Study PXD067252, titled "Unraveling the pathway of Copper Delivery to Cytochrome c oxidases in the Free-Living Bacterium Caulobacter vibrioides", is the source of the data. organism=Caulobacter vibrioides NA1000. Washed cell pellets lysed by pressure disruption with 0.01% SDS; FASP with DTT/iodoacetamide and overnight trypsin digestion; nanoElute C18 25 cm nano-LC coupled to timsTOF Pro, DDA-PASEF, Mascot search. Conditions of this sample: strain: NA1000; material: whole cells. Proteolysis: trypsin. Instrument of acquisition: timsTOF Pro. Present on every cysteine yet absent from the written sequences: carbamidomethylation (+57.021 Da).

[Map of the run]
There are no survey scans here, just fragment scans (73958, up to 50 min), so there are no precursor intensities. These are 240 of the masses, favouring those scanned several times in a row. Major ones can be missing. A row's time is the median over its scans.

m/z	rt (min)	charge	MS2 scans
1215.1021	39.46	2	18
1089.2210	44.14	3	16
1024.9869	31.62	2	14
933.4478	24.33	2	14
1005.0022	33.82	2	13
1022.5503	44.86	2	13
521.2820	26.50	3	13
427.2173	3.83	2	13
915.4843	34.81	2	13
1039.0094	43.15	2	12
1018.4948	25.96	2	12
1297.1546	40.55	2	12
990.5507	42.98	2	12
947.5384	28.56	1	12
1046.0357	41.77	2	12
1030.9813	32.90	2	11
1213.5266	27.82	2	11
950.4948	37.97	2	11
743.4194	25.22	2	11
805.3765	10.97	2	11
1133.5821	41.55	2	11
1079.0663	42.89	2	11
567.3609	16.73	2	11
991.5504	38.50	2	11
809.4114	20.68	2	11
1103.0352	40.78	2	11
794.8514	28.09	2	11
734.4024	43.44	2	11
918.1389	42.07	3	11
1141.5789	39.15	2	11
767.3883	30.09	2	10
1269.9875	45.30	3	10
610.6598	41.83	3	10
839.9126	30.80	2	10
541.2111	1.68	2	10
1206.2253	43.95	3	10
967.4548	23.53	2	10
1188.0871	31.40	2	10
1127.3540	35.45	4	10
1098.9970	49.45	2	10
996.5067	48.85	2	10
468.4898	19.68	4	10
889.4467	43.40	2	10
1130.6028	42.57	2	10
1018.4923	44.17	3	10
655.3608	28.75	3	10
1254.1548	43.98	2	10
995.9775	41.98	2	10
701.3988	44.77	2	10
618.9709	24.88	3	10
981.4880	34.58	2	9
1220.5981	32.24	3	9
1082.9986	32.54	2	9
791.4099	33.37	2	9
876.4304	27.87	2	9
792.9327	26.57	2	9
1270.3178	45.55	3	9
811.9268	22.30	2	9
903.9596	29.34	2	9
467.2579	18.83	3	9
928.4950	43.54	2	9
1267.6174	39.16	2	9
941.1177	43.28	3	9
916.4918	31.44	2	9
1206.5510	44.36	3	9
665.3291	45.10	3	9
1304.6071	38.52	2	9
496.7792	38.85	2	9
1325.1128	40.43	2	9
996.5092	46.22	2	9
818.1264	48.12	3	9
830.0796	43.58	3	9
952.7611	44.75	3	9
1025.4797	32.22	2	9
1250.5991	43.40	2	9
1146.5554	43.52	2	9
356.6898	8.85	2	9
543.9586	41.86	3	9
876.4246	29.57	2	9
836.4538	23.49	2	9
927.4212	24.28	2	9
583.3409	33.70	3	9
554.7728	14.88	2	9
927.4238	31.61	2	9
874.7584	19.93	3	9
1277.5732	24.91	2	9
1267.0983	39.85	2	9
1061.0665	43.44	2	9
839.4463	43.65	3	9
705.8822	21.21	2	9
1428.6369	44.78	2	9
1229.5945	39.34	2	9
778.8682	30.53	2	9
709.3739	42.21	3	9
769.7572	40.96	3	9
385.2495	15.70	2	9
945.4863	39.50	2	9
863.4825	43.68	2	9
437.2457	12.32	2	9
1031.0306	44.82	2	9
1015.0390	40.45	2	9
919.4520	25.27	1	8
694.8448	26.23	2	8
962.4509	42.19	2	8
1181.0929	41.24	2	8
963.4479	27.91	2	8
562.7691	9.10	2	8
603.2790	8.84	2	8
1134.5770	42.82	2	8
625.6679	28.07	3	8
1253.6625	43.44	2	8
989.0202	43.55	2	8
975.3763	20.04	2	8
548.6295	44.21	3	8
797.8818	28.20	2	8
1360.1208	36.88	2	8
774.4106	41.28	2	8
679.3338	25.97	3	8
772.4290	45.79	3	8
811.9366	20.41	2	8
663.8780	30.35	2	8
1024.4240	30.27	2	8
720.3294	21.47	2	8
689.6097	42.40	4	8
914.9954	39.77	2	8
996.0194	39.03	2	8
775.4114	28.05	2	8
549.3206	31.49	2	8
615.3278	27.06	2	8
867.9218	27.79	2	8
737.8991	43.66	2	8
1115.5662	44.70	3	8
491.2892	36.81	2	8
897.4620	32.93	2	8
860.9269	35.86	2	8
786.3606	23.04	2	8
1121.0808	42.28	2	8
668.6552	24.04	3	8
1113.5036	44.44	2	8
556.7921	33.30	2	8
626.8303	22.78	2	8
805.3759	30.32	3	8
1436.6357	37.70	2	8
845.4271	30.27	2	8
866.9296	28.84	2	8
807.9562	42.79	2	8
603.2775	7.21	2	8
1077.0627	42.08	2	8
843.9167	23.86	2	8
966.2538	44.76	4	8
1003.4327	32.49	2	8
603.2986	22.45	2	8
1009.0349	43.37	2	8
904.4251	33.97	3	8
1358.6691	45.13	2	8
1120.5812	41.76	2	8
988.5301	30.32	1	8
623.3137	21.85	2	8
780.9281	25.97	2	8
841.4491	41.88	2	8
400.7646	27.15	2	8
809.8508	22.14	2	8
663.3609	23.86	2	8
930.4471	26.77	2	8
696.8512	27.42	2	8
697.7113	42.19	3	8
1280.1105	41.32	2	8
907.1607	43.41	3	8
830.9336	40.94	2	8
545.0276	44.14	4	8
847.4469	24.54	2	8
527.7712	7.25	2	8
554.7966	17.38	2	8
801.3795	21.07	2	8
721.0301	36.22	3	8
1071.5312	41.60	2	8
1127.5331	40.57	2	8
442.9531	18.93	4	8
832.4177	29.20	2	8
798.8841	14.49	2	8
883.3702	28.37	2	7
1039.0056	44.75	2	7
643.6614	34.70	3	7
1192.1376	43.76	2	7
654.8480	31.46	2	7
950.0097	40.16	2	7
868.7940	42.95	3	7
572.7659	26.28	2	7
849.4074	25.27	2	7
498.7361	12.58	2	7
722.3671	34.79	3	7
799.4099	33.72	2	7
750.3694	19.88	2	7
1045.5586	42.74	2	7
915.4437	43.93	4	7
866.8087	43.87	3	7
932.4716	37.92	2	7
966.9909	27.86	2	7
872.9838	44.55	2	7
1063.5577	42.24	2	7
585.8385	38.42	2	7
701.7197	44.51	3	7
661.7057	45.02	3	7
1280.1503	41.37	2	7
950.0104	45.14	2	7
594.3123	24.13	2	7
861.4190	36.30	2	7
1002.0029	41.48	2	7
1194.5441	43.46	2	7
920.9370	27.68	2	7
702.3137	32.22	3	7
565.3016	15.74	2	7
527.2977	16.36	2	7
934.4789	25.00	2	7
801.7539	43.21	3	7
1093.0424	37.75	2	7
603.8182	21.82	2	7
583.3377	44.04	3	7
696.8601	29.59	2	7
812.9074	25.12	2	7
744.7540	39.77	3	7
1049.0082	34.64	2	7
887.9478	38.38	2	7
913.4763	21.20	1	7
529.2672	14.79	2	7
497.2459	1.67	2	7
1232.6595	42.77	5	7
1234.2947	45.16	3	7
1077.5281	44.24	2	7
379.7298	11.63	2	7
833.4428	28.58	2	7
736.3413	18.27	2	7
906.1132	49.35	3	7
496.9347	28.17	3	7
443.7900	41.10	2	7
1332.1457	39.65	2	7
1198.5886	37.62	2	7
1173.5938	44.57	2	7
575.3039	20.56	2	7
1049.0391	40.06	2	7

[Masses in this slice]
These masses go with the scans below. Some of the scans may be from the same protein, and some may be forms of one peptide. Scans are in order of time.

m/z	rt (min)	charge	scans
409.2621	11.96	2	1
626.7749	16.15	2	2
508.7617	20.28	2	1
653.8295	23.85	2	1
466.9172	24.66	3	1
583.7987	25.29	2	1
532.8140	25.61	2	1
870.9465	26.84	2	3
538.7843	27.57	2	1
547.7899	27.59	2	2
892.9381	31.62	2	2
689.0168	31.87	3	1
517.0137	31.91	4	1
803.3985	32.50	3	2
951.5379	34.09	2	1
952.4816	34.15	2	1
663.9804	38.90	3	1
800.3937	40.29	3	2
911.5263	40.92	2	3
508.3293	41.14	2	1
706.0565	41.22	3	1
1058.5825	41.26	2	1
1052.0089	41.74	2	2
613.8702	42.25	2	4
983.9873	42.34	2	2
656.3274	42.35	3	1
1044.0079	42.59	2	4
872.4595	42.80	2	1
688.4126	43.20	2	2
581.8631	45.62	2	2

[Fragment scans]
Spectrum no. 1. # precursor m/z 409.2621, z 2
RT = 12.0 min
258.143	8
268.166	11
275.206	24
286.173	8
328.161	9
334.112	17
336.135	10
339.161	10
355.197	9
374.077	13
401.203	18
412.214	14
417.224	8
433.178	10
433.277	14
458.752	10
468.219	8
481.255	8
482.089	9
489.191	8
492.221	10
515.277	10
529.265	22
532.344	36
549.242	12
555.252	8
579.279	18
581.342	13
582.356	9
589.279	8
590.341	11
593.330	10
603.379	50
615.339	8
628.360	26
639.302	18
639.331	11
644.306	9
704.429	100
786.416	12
ID: ITAVSAKK [very high]
Assignments:
275.206 y2
433.277 y4
532.344 y5
603.379 y6
704.429 y7
286.173 b3
268.166 b3-H2O
258.143 int(AVS)

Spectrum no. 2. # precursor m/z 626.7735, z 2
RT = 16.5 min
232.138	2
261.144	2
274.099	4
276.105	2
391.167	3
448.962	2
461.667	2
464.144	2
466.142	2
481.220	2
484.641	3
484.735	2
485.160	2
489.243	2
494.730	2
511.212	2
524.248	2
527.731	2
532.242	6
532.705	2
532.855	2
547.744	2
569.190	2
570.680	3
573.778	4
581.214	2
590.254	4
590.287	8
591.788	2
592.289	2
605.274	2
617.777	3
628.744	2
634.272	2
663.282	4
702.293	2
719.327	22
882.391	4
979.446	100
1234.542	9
ID: DGTPYETEQGR [very high]
Assignments:
232.138 y2
489.243 y4
590.287 y5
719.327 y6
882.391 y7
979.446 y8
274.099 b3
702.293 y6-NH3
481.220 y8-H2O^2+
532.242 y9-NH3^2+
617.777 precursor-H2O^2+

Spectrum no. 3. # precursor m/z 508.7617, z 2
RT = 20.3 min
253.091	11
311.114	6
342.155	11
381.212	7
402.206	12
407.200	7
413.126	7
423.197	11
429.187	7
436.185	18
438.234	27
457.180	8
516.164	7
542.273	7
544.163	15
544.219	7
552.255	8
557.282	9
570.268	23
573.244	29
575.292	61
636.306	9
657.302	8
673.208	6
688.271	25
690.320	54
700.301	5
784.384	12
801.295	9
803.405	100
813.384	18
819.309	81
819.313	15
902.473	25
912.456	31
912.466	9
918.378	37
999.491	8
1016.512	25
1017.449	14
ID: NVIDHGFSK [very high]
Assignments:
381.212 y3
438.234 y4
575.292 y5
690.320 y6
803.405 y7
402.206 y7^2+
902.473 y8
636.306 b6
557.282 y5-H2O
1016.512 precursor
342.155 int(HGF)
423.197 int(IDHG)
429.187 int(HGFS)
457.180 int(DHGF)

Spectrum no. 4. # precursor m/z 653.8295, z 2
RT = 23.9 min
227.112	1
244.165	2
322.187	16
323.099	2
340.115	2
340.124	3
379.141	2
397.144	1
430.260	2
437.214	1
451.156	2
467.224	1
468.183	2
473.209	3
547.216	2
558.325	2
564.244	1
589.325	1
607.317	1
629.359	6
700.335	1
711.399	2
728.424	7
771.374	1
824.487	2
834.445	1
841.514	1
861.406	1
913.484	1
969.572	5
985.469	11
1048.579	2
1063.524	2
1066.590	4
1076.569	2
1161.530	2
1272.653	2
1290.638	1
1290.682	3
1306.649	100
ID: SRNDQVAVDFR [very high]
Assignments:
322.187 y2
437.214 y3
607.317 y5
834.445 y7
1063.524 y9
473.209 b4
700.335 b6
771.374 b7
985.469 b9
227.112 b2-NH3
1306.649 precursor

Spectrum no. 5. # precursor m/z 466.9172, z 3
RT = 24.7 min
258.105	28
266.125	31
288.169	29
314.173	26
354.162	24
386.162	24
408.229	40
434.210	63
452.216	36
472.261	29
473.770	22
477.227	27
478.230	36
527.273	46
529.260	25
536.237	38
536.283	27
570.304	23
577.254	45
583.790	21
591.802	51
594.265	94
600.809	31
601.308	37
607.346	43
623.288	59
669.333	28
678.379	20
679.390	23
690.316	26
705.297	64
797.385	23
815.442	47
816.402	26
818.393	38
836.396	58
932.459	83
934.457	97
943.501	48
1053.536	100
ID: VVEQGAHAELFAK [very high]
Assignments:
607.346 y5
678.379 y6
815.442 y7
408.229 y7^2+
943.501 y9
472.261 y9^2+
536.283 y10^2+
600.809 y11^2+
1053.536 y10-H2O
527.273 y10-H2O^2+
591.802 y11-H2O^2+
452.216 b9-H2O^2+
266.125 int(GAH)
314.173 int(AEL)
601.308 y11^2+ 13C

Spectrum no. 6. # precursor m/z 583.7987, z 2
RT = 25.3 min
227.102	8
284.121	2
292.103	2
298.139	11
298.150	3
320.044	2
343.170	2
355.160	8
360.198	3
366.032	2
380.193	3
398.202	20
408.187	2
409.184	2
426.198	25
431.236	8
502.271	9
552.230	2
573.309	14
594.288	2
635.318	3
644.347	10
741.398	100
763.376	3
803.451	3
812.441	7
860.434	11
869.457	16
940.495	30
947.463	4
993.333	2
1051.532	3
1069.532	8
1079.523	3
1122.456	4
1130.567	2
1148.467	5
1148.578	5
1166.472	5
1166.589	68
ID: PEAGAPAAAAGGAR [very high]
Assignments:
360.198 y4
431.236 y5
502.271 y6
573.309 y7
644.347 y8
741.398 y9
812.441 y10
869.457 y11
940.495 y12
1069.532 y13
227.102 b2
298.139 b3
355.160 b4
426.198 b5
594.288 b7
343.170 y4-NH3
1051.532 y13-H2O
408.187 b5-H2O
398.202 a5
1166.589 precursor

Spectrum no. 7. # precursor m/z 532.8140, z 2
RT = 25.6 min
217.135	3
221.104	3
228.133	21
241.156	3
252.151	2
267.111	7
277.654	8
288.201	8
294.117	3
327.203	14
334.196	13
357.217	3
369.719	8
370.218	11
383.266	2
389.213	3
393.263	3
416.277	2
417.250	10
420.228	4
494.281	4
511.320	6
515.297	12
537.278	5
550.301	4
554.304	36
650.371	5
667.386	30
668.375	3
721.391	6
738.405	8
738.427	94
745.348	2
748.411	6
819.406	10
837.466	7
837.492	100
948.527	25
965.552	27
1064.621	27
ID: VQVALHELR [very high]
Assignments:
288.201 y2
417.250 y3
554.304 y4
277.654 y4^2+
667.386 y5
334.196 y5^2+
738.427 y6
369.719 y6^2+
837.492 y7
965.552 y8
228.133 b2
327.203 b3
511.320 b5
389.213 b7^2+
537.278 y4-NH3
650.371 y5-NH3
721.391 y6-NH3
948.527 y8-NH3
1064.621 precursor

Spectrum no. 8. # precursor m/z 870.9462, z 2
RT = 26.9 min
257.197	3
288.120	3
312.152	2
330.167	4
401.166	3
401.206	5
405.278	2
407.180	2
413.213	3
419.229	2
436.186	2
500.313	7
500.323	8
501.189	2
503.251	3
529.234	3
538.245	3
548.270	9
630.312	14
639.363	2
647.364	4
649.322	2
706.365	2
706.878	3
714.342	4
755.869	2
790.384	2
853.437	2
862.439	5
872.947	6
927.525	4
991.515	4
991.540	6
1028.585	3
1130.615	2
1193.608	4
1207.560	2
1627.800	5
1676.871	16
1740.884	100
ID: LTDAFTTGSSIM[+15.9949]PQKK [very high]
Assignments:
500.323 y4
647.364 y5
991.515 y9
1193.608 y11
706.365 y13^2+
1627.800 y15
330.167 b3
401.206 b4
548.270 b5
649.322 b6
257.197 y2-H2O
927.525 y9-CH4SO
312.152 b3-H2O
862.439 precursor-NH3^2+
1740.884 precursor
288.120 int(TDA)

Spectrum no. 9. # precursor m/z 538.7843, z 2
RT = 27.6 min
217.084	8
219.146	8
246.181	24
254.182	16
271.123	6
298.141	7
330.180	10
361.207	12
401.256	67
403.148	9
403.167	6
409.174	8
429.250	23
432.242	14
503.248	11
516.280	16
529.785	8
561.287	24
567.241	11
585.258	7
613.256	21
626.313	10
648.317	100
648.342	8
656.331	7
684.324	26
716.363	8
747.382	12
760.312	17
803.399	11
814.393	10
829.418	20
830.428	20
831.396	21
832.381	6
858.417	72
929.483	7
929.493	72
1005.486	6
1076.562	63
ID: FVT[-18.0106]VSEADVK [high]
Assignments:
246.181 y2
361.207 y3
432.242 y4
561.287 y5
648.317 y6
747.382 y7
830.428 y8
929.493 y9
330.180 b3
429.250 b4
516.280 b5
716.363 b7
831.396 b8
219.146 a2
401.256 a4
529.785 precursor-H2O^2+
1076.562 precursor
217.084 int(SE)
403.148 int(SEAD)

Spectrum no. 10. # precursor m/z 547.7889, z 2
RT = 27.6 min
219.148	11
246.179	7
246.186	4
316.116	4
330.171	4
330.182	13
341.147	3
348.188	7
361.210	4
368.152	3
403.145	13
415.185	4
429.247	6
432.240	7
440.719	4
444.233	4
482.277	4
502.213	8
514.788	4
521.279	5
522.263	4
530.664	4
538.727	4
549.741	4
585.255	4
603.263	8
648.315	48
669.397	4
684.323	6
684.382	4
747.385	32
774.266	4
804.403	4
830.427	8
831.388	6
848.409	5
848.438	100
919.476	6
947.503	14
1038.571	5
Relative to scan 9, the neutral mass is about 18.01 Da heavier. Recurring here: that scan's y2, y3, y4, y6 and y7. Shifted by that mass: that scan's b3 to 348.188, y8 to 848.438, y9 to 947.503.
ID: FVTVSEADVK [very high]
Assignments:
246.179 y2
361.210 y3
432.240 y4
648.315 y6
747.385 y7
848.438 y8
947.503 y9
348.188 b3
830.427 y8-H2O
330.182 b3-H2O
429.247 b4-H2O
831.388 b8-H2O
219.148 a2
403.145 int(SEAD)

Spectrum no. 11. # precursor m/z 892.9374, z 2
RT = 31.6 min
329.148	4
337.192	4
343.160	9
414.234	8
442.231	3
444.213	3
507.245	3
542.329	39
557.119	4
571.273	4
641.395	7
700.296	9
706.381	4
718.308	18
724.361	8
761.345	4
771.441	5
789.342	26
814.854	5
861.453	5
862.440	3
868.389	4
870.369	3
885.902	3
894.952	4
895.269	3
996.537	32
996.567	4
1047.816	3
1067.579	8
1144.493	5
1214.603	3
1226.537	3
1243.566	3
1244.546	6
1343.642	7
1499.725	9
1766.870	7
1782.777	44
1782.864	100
ID: GDLGVEM[+15.9949]APEEVPVAQK [very high]
Assignments:
542.329 y5
641.395 y6
996.537 y9
1067.579 y10
1214.603 y11
1343.642 y12
1499.725 y14
343.160 b4
442.231 b5
571.273 b6
718.308 b7
789.342 b8
1144.493 b11
1243.566 b12
700.296 b7-H2O
868.389 b9-H2O
414.234 a5
761.345 a8

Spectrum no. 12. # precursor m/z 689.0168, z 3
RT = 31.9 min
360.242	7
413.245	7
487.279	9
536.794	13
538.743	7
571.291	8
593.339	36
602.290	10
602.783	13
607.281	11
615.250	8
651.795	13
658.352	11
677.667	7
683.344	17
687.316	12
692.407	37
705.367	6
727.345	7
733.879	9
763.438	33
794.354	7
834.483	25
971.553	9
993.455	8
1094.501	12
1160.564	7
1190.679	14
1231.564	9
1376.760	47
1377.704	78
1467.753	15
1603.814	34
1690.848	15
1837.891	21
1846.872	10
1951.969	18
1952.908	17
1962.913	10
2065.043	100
ID: LNFSHGAHETHAAVYAAIR [very high]
Assignments:
593.339 y5
692.407 y6
763.438 y7
834.483 y8
971.553 y9
536.794 y10^2+
705.367 y13^2+
733.879 y14^2+
1603.814 y15
1690.848 y16
1837.891 y17
1951.969 y18
727.345 b7
993.455 b9
1094.501 b10
1231.564 b11
651.795 b12^2+
687.316 b13^2+
413.245 y4-NH3
538.743 b10-H2O^2+
607.281 b11-H2O^2+
683.344 precursor-NH3^3+
2065.043 precursor

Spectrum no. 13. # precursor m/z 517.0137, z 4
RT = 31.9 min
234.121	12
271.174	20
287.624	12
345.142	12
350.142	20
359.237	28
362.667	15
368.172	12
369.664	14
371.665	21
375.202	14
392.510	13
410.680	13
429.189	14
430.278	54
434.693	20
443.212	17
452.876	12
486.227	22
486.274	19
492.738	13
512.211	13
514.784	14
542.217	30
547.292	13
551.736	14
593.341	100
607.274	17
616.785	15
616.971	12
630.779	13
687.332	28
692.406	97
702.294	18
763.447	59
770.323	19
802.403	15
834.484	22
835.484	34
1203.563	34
Same neutral mass as scan 12, at another charge and at about the same time. The peaks in common include scan 12's b13^2+, y5, y6, y7 and y8.
ID: LNFSHGAHETHAAVYAAIR [very high]
Assignments:
359.237 y3
430.278 y4
593.341 y5
692.406 y6
763.447 y7
834.484 y8
486.274 y9^2+
802.403 y15^2+
375.202 b3
687.332 b13^2+
271.174 y2-NH3
607.274 b11-H2O^2+
429.189 int(FSHG)

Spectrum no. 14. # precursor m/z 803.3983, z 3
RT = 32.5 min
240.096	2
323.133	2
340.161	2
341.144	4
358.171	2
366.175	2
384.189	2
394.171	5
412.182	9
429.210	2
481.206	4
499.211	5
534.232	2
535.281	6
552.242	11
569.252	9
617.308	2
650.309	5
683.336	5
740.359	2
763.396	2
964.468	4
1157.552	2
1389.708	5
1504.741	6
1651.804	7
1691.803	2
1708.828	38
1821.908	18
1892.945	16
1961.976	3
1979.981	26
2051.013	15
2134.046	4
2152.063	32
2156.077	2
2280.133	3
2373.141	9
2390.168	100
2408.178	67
ID: QQTASALGFDRPTANSLDSVSSR [very high]
Assignments:
535.281 y5
650.309 y6
763.396 y7
964.468 y9
617.308 y12^2+
1389.708 y13
1504.741 y14
1651.804 y15
1708.828 y16
1821.908 y17
1892.945 y18
1979.981 y19
2051.013 y20
2152.063 y21
2280.133 y22
358.171 b3
429.210 b4
1691.803 y16-NH3
1961.976 y19-H2O
2134.046 y21-H2O
240.096 b2-NH3
340.161 b3-H2O
341.144 b3-NH3
412.182 b4-NH3
499.211 b5-NH3
683.336 b7-NH3
740.359 b8-NH3
2408.178 precursor
384.189 int(PTAN)

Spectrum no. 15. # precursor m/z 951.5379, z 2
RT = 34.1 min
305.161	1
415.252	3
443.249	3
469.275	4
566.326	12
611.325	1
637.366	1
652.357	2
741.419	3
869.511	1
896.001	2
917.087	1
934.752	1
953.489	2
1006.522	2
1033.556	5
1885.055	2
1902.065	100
ID: ISELLNAKPDIAAPPQPK [high]
Assignments:
469.275 y4
566.326 y5
637.366 y6
1033.556 y10
443.249 b4
741.419 b7
869.511 b8
652.357 b6-H2O
415.252 a4
1902.065 precursor

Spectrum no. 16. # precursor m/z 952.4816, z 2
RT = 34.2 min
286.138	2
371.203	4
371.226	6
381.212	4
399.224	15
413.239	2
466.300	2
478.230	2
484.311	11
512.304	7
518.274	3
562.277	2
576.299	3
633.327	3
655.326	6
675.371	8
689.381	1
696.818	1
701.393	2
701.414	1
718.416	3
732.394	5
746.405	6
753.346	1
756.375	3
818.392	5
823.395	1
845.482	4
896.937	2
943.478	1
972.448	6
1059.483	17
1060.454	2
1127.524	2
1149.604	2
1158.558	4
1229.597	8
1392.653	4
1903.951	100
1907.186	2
ID: LGVEIYAVSTDTHFSHK [very high]
Assignments:
371.203 y3
518.274 y4
655.326 y5
756.375 y6
972.448 y8
1059.483 y9
1158.558 y10
1229.597 y11
1392.653 y12
696.818 y12^2+
399.224 b4
512.304 b5
675.371 b6
746.405 b7
845.482 b8
381.212 b4-H2O
371.226 a4
484.311 a5
718.416 a7
943.478 precursor-H2O^2+
1903.951 precursor
286.138 int(GVE)

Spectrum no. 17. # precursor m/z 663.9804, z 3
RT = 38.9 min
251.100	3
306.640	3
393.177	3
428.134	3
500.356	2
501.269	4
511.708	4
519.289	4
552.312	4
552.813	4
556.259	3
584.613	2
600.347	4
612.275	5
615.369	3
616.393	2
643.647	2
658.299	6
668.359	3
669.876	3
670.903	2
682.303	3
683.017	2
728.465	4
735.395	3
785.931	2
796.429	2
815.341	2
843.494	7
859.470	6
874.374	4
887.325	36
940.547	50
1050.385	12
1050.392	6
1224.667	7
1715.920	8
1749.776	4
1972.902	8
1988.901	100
ID: RPDADGCDYPDIDLVLR [high]
Assignments:
500.356 y4
728.465 y6
843.494 y7
940.547 y8
552.312 y9^2+
612.275 b6
306.640 b6^2+
887.325 b8
1050.392 b9
658.299 precursor-NH3^3+
552.813 y9^2+ 13C

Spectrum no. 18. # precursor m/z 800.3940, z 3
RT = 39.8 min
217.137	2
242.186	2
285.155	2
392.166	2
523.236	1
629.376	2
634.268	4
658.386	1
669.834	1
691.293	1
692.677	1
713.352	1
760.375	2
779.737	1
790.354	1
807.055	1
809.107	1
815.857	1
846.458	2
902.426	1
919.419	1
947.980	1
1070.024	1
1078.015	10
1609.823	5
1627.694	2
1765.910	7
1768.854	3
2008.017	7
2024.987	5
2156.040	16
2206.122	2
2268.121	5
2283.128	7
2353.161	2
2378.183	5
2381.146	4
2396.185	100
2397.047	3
ID: M[+15.9949]LMNQGVIASHDGEEILEGLAR [low]; else MLM[+15.9949]NQGVIASHDGEEILEGLAR [very low]
Assignments under the best match:
658.386 y6
669.834 y12^2+
713.352 y13^2+
1609.823 y15
1765.910 y17
2008.017 y19
1070.024 y20^2+
392.166 b3
634.268 b5
691.293 b6
790.354 b7
919.419 b17-NH3^2+

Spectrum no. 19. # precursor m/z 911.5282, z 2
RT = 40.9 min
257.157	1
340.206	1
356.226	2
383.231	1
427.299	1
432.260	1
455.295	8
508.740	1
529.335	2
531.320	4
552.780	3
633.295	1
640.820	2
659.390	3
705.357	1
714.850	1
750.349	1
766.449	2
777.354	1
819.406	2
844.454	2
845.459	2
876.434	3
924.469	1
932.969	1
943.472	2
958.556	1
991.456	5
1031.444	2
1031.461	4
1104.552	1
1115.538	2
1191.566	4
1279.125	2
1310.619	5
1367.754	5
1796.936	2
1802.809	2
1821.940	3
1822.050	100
ID: KGVAVPDVVIPMSPLTAK [high]
Assignments:
529.335 y5
844.454 y8
1367.754 y13
356.226 b4
455.295 b5
766.449 b8
427.299 a5
1822.050 precursor

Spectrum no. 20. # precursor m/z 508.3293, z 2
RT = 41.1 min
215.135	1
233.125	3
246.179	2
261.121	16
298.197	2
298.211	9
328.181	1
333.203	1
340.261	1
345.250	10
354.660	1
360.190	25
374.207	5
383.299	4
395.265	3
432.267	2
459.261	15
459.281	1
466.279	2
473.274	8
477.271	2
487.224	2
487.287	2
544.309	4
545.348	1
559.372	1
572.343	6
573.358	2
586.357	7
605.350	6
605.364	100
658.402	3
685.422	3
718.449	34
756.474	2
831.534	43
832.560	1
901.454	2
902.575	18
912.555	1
ID: LALLPYVVK [very high]
Assignments:
246.179 y2
345.250 y3
605.364 y5
718.449 y6
831.534 y7
902.575 y8
298.211 b3
261.121 int(PY)
360.190 int(PYV)
374.207 int(LPY)
395.265 int(ALLP)
459.261 int(PYVV)
473.274 int(LPYV)

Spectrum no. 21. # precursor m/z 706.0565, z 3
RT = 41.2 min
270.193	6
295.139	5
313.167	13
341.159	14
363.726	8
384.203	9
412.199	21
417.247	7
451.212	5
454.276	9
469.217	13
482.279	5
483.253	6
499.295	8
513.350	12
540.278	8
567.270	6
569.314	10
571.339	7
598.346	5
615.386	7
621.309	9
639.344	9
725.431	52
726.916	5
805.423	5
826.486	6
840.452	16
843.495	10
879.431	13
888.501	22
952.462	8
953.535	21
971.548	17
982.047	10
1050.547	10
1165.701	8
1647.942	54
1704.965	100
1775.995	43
ID: GPWAGPVSAGAVILDPDRIPK [high]
Assignments:
513.350 y4
725.431 y6
840.452 y7
953.535 y8
1165.701 y10
1647.942 y16
1704.965 y17
1775.995 y18
888.501 y18^2+
341.159 b3
412.199 b4
469.217 b5
1050.547 b12
451.212 b5-H2O
313.167 a3
384.203 a4
270.193 int(RI)
483.253 int(PVSAGA)

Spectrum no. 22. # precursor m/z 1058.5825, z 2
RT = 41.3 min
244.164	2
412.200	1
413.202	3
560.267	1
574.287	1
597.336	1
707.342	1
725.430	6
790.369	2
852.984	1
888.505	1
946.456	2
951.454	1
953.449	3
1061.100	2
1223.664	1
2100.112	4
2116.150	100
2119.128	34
Same neutral mass as scan 21, in a different charge state and at about the same time. Recurring here: scan 21's b4, y6 and y18^2+.
ID: GPWAGPVSAGAVILDPDRIPK [high]
Assignments:
244.164 y2
725.430 y6
852.984 y17^2+
888.505 y18^2+
412.200 b4
951.454 b11
2116.150 precursor

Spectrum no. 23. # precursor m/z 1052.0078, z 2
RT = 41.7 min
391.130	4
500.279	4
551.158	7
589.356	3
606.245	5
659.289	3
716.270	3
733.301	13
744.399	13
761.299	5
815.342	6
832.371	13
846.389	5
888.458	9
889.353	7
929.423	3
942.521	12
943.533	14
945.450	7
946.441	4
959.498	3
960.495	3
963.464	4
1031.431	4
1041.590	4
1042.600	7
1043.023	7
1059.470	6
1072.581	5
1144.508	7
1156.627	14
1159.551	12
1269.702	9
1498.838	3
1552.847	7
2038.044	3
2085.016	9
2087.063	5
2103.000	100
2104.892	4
ID: M[+15.9949]NECPLGAAALAGSPFPIDR [high]
Assignments:
500.279 y4
744.399 y6
888.458 y8
959.498 y9
1072.581 y10
1552.847 y16
391.130 b3
551.158 b4
761.299 b6
889.353 b8
1031.431 b10
1144.508 b11
2103.000 precursor
960.495 y9 13C
Probably mixed in: VNMMEQVLDVPQQEVITK/2 at m/z 1051.04, with y5 589.356, b6 733.301, b7 832.371, y8 942.521, b8 945.450, y9 1041.590, y10 1156.627, b10 1159.551, y11 1269.702

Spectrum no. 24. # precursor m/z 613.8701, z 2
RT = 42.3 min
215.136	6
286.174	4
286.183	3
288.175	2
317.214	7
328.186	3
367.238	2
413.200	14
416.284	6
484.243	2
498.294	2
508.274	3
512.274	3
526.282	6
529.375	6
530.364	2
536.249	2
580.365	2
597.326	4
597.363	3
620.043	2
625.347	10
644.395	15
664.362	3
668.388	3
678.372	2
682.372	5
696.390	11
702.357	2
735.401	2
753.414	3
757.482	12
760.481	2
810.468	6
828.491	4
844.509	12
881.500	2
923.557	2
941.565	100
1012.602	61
ID: TLAPSLDLVGKI [very high]
Assignments:
317.214 y3
416.284 y4
529.375 y5
644.395 y6
757.482 y7
844.509 y8
941.565 y9
1012.602 y10
215.136 b2
286.174 b3
923.557 y9-H2O
498.294 y10-NH3^2+
328.186 int(DLV)
413.200 int(PSLD)
526.282 int(PSLDL)

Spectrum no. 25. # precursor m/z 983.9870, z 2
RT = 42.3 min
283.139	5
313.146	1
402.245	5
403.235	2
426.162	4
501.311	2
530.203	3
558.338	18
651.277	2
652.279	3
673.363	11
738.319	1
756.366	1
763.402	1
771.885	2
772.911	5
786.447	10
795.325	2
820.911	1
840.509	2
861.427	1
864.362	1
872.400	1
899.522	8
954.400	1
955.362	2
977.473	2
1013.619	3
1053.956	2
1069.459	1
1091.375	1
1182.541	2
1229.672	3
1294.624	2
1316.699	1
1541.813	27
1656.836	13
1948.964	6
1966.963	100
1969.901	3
ID: FYDPQSGCILLDGVNLR [very high]
Assignments:
402.245 y3
501.311 y4
558.338 y5
673.363 y6
786.447 y7
899.522 y8
1229.672 y11
1316.699 y12
1541.813 y14
1656.836 y15
426.162 b3
651.277 b5
738.319 b6
795.325 b7
955.362 b8
1294.624 b11
283.139 a2
1966.963 precursor
530.203 int(PQSGC)

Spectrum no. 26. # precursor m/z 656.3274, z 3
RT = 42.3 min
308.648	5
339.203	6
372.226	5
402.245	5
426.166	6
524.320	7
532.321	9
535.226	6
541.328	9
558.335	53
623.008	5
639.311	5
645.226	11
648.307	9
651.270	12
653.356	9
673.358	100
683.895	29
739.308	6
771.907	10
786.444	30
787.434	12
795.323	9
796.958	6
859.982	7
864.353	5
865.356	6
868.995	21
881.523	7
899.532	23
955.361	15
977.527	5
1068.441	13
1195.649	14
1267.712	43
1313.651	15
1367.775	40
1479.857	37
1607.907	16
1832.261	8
The same neutral mass as scan 25, at another charge and at about the same time. Recurring here: that scan's b5, b7, b8, y3, y5, y6, y7 and y8.
ID: FYDPQSGCILLDGVNLR [very high]
Assignments:
402.245 y3
558.335 y5
673.358 y6
786.444 y7
899.532 y8
426.166 b3
651.270 b5
795.323 b7
955.361 b8
1068.441 b9
881.523 y8-H2O

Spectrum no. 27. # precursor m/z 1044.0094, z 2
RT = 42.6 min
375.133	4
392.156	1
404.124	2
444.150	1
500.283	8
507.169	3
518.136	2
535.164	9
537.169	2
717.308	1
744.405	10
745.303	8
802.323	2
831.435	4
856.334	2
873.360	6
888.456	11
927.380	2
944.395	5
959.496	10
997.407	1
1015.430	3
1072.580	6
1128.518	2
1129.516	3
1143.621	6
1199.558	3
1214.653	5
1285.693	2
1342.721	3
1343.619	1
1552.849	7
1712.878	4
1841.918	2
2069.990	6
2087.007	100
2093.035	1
Compared with scan 23, this peptide measures about 16.00 Da lighter. The peaks in common include scan 23's y4, y6, y8, y9, y10 and y16. Moved by the same mass: scan 23's b3 to 375.133, b4 to 535.164, b6 to 745.303, b8 to 873.360, b10 to 1015.430.
ID: MNECPLGAAALAGSPFPIDR [very high]
Assignments:
500.283 y4
744.405 y6
831.435 y7
888.456 y8
959.496 y9
1072.580 y10
1143.621 y11
1214.653 y12
1285.693 y13
1342.721 y14
1552.849 y16
1712.878 y17
1841.918 y18
375.133 b3
535.164 b4
745.303 b6
802.323 b7
873.360 b8
944.395 b9
1015.430 b10
1128.518 b11
1199.558 b12
1343.619 b14
518.136 b4-NH3
856.334 b8-NH3
507.169 a4
717.308 a6
2087.007 precursor
404.124 int(NEC)

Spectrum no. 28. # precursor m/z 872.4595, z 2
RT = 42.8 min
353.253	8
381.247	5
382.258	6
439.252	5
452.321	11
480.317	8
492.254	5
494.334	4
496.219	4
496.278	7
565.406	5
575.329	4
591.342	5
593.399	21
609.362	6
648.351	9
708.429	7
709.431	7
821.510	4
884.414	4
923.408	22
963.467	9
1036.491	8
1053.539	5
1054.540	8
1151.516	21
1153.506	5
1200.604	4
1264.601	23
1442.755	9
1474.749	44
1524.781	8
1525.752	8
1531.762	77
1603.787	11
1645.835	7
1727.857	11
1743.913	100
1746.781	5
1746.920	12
ID: VLGPILDLCDGVM[+15.9949]VAR [very high]
Assignments:
492.254 y4
648.351 y6
923.408 y8
1036.491 y9
1151.516 y10
1264.601 y11
1474.749 y13
1531.762 y14
480.317 b5
593.399 b6
708.429 b7
821.510 b8
1200.604 y11-CH4SO
452.321 a5
565.406 a6
1743.913 precursor
381.247 int(LGPI)
439.252 int(PILD)

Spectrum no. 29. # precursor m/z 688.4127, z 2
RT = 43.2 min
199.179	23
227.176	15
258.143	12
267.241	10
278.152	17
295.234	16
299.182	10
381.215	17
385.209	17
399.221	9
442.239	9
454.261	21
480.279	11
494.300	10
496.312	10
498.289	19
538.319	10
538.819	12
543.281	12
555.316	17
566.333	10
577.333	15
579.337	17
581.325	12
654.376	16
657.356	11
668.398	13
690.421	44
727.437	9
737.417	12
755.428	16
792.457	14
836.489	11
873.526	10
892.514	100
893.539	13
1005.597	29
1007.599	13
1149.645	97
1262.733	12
ID: ILGSLTTLTVVMK [very high]
Assignments:
278.152 y2
577.333 y5
690.421 y6
892.514 y8
1005.597 y9
1149.645 y11
1262.733 y12
227.176 b2
494.300 y9-H2O^2+
668.398 b7-H2O
199.179 a2
258.143 int(LGS)

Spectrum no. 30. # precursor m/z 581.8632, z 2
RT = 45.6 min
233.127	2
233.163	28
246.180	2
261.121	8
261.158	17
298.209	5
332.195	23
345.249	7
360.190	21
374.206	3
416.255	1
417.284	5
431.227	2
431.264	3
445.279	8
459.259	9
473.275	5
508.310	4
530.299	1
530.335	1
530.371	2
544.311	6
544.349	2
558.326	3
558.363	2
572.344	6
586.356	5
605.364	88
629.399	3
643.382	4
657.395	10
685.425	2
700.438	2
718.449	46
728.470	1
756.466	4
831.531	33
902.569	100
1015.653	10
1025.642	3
Against scan 20, this peptide measures about 147.07 Da heavier. The peaks in common include scan 20's y2, y3, y5, y6, y7 and y8. Shifted by that mass: scan 20's b3 to 445.279 (b4 here).
ID: FLALLPYVVK [very high]
Assignments:
246.180 y2
345.249 y3
508.310 y4
605.364 y5
718.449 y6
831.531 y7
902.569 y8
1015.653 y9
261.158 b2
332.195 b3
445.279 b4
558.363 b5
233.163 a2
417.284 a4
530.371 a5
233.127 int(PY-CO)
261.121 int(PY)
298.209 int(LAL)
360.190 int(PYV)
374.206 int(LPY)
459.259 int(PYVV)
473.275 int(LPYV)

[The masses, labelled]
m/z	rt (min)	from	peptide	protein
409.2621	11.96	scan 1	ITAVSAKK	rpsR
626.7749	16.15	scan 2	DGTPYETEQGR	Cupin type-2 domain-containing protein (A0A0H3C6E8)
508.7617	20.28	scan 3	NVIDHGFSK	Multidrug/protein/lipid ABC transporter family, ATP-binding and permease protein (A0A0H3CD50)
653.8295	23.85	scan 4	SRNDQVAVDFR	argH
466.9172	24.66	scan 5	VVEQGAHAELFAK	Multidrug/protein/lipid ABC transporter family, ATP-binding and permease protein (A0A0H3CD50)
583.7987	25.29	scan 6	PEAGAPAAAAGGAR	rpsR
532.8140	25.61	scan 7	VQVALHELR	Uncharacterized protein (A0A0H3CFR8)
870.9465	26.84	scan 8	LTDAFTTGSSIM[+15.9949]PQKK	argH
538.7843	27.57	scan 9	FVT[-18.0106]VSEADVK	Alkyl hydroperoxide reductase C (A0A0H3CDP2)
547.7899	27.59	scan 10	FVTVSEADVK	Alkyl hydroperoxide reductase C (A0A0H3CDP2)
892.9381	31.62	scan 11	GDLGVEM[+15.9949]APEEVPVAQK	Pyruvate kinase (A0A0H3C915)
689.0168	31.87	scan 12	LNFSHGAHETHAAVYAAIR	Pyruvate kinase (A0A0H3C915)
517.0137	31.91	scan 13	LNFSHGAHETHAAVYAAIR	Pyruvate kinase (A0A0H3C915)
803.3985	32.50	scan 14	QQTASALGFDRPTANSLDSVSSR	argH
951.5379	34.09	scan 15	ISELLNAKPDIAAPPQPK	Multidrug/protein/lipid ABC transporter family, ATP-binding and permease protein (A0A0H3CD50)
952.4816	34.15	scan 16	LGVEIYAVSTDTHFSHK	Alkyl hydroperoxide reductase C (A0A0H3CDP2)
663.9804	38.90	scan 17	RPDADGCDYPDIDLVLR	Cupin type-2 domain-containing protein (A0A0H3C6E8)
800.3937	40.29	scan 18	M[+15.9949]LMNQGVIASHDGEEILEGLAR (site uncertain)	argH
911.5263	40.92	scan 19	KGVAVPDVVIPMSPLTAK	Pyruvate kinase (A0A0H3C915)
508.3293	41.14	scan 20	LALLPYVVK	rpsR
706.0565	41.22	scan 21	GPWAGPVSAGAVILDPDRIPK	rnhB
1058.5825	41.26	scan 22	GPWAGPVSAGAVILDPDRIPK	rnhB
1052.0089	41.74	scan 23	M[+15.9949]NECPLGAAALAGSPFPIDR	argH
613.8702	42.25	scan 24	TLAPSLDLVGKI	Alkyl hydroperoxide reductase C (A0A0H3CDP2)
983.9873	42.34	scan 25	FYDPQSGCILLDGVNLR	Multidrug/protein/lipid ABC transporter family, ATP-binding and permease protein (A0A0H3CD50)
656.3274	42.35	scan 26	FYDPQSGCILLDGVNLR	Multidrug/protein/lipid ABC transporter family, ATP-binding and permease protein (A0A0H3CD50)
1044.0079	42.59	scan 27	MNECPLGAAALAGSPFPIDR	argH
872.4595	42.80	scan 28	VLGPILDLCDGVM[+15.9949]VAR	Pyruvate kinase (A0A0H3C915)
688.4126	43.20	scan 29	ILGSLTTLTVVMK	argH
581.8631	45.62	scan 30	FLALLPYVVK	rpsR

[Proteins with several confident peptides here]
- Scans 1, 6, 20 and 30: 4 peptides of Small ribosomal subunit protein bS18 (rpsR, B8GVN5). These scans cover residues 7-20, 63-70 and 83-92 of its 92 residues.
- Scans 2 and 17: 2 peptides of Cupin type-2 domain-containing protein (CCNA_00276, A0A0H3C6E8). These scans cover residues 121-137 and 147-157 of its 159 residues.
- Scans 3, 5, 15, 25 and 26: 4 peptides of Multidrug/protein/lipid ABC transporter family, ATP-binding and permease protein (CCNA_03383, A0A0H3CD50). These scans cover residues 79-87, 347-364, 425-441 and 588-600 of its 617 residues.
- Scans 4, 8, 14, 18, 23, 27 and 29: 6 peptides of Argininosuccinate lyase (argH, Q9A683). These scans cover residues 41-62, 105-115, 187-229, 266-281 and 296-308 of its 455 residues.
- Scans 9, 10, 16 and 24: 3 peptides of Alkyl hydroperoxide reductase C (CCNA_03012, A0A0H3CDP2). These scans cover residues 21-30, 64-80 and 176-187 of its 187 residues.
- Scans 11, 12, 13, 19 and 28: 4 peptides of Pyruvate kinase (CCNA_02130, A0A0H3C915). These scans cover residues 36-54, 157-174 and 226-258 of its 476 residues.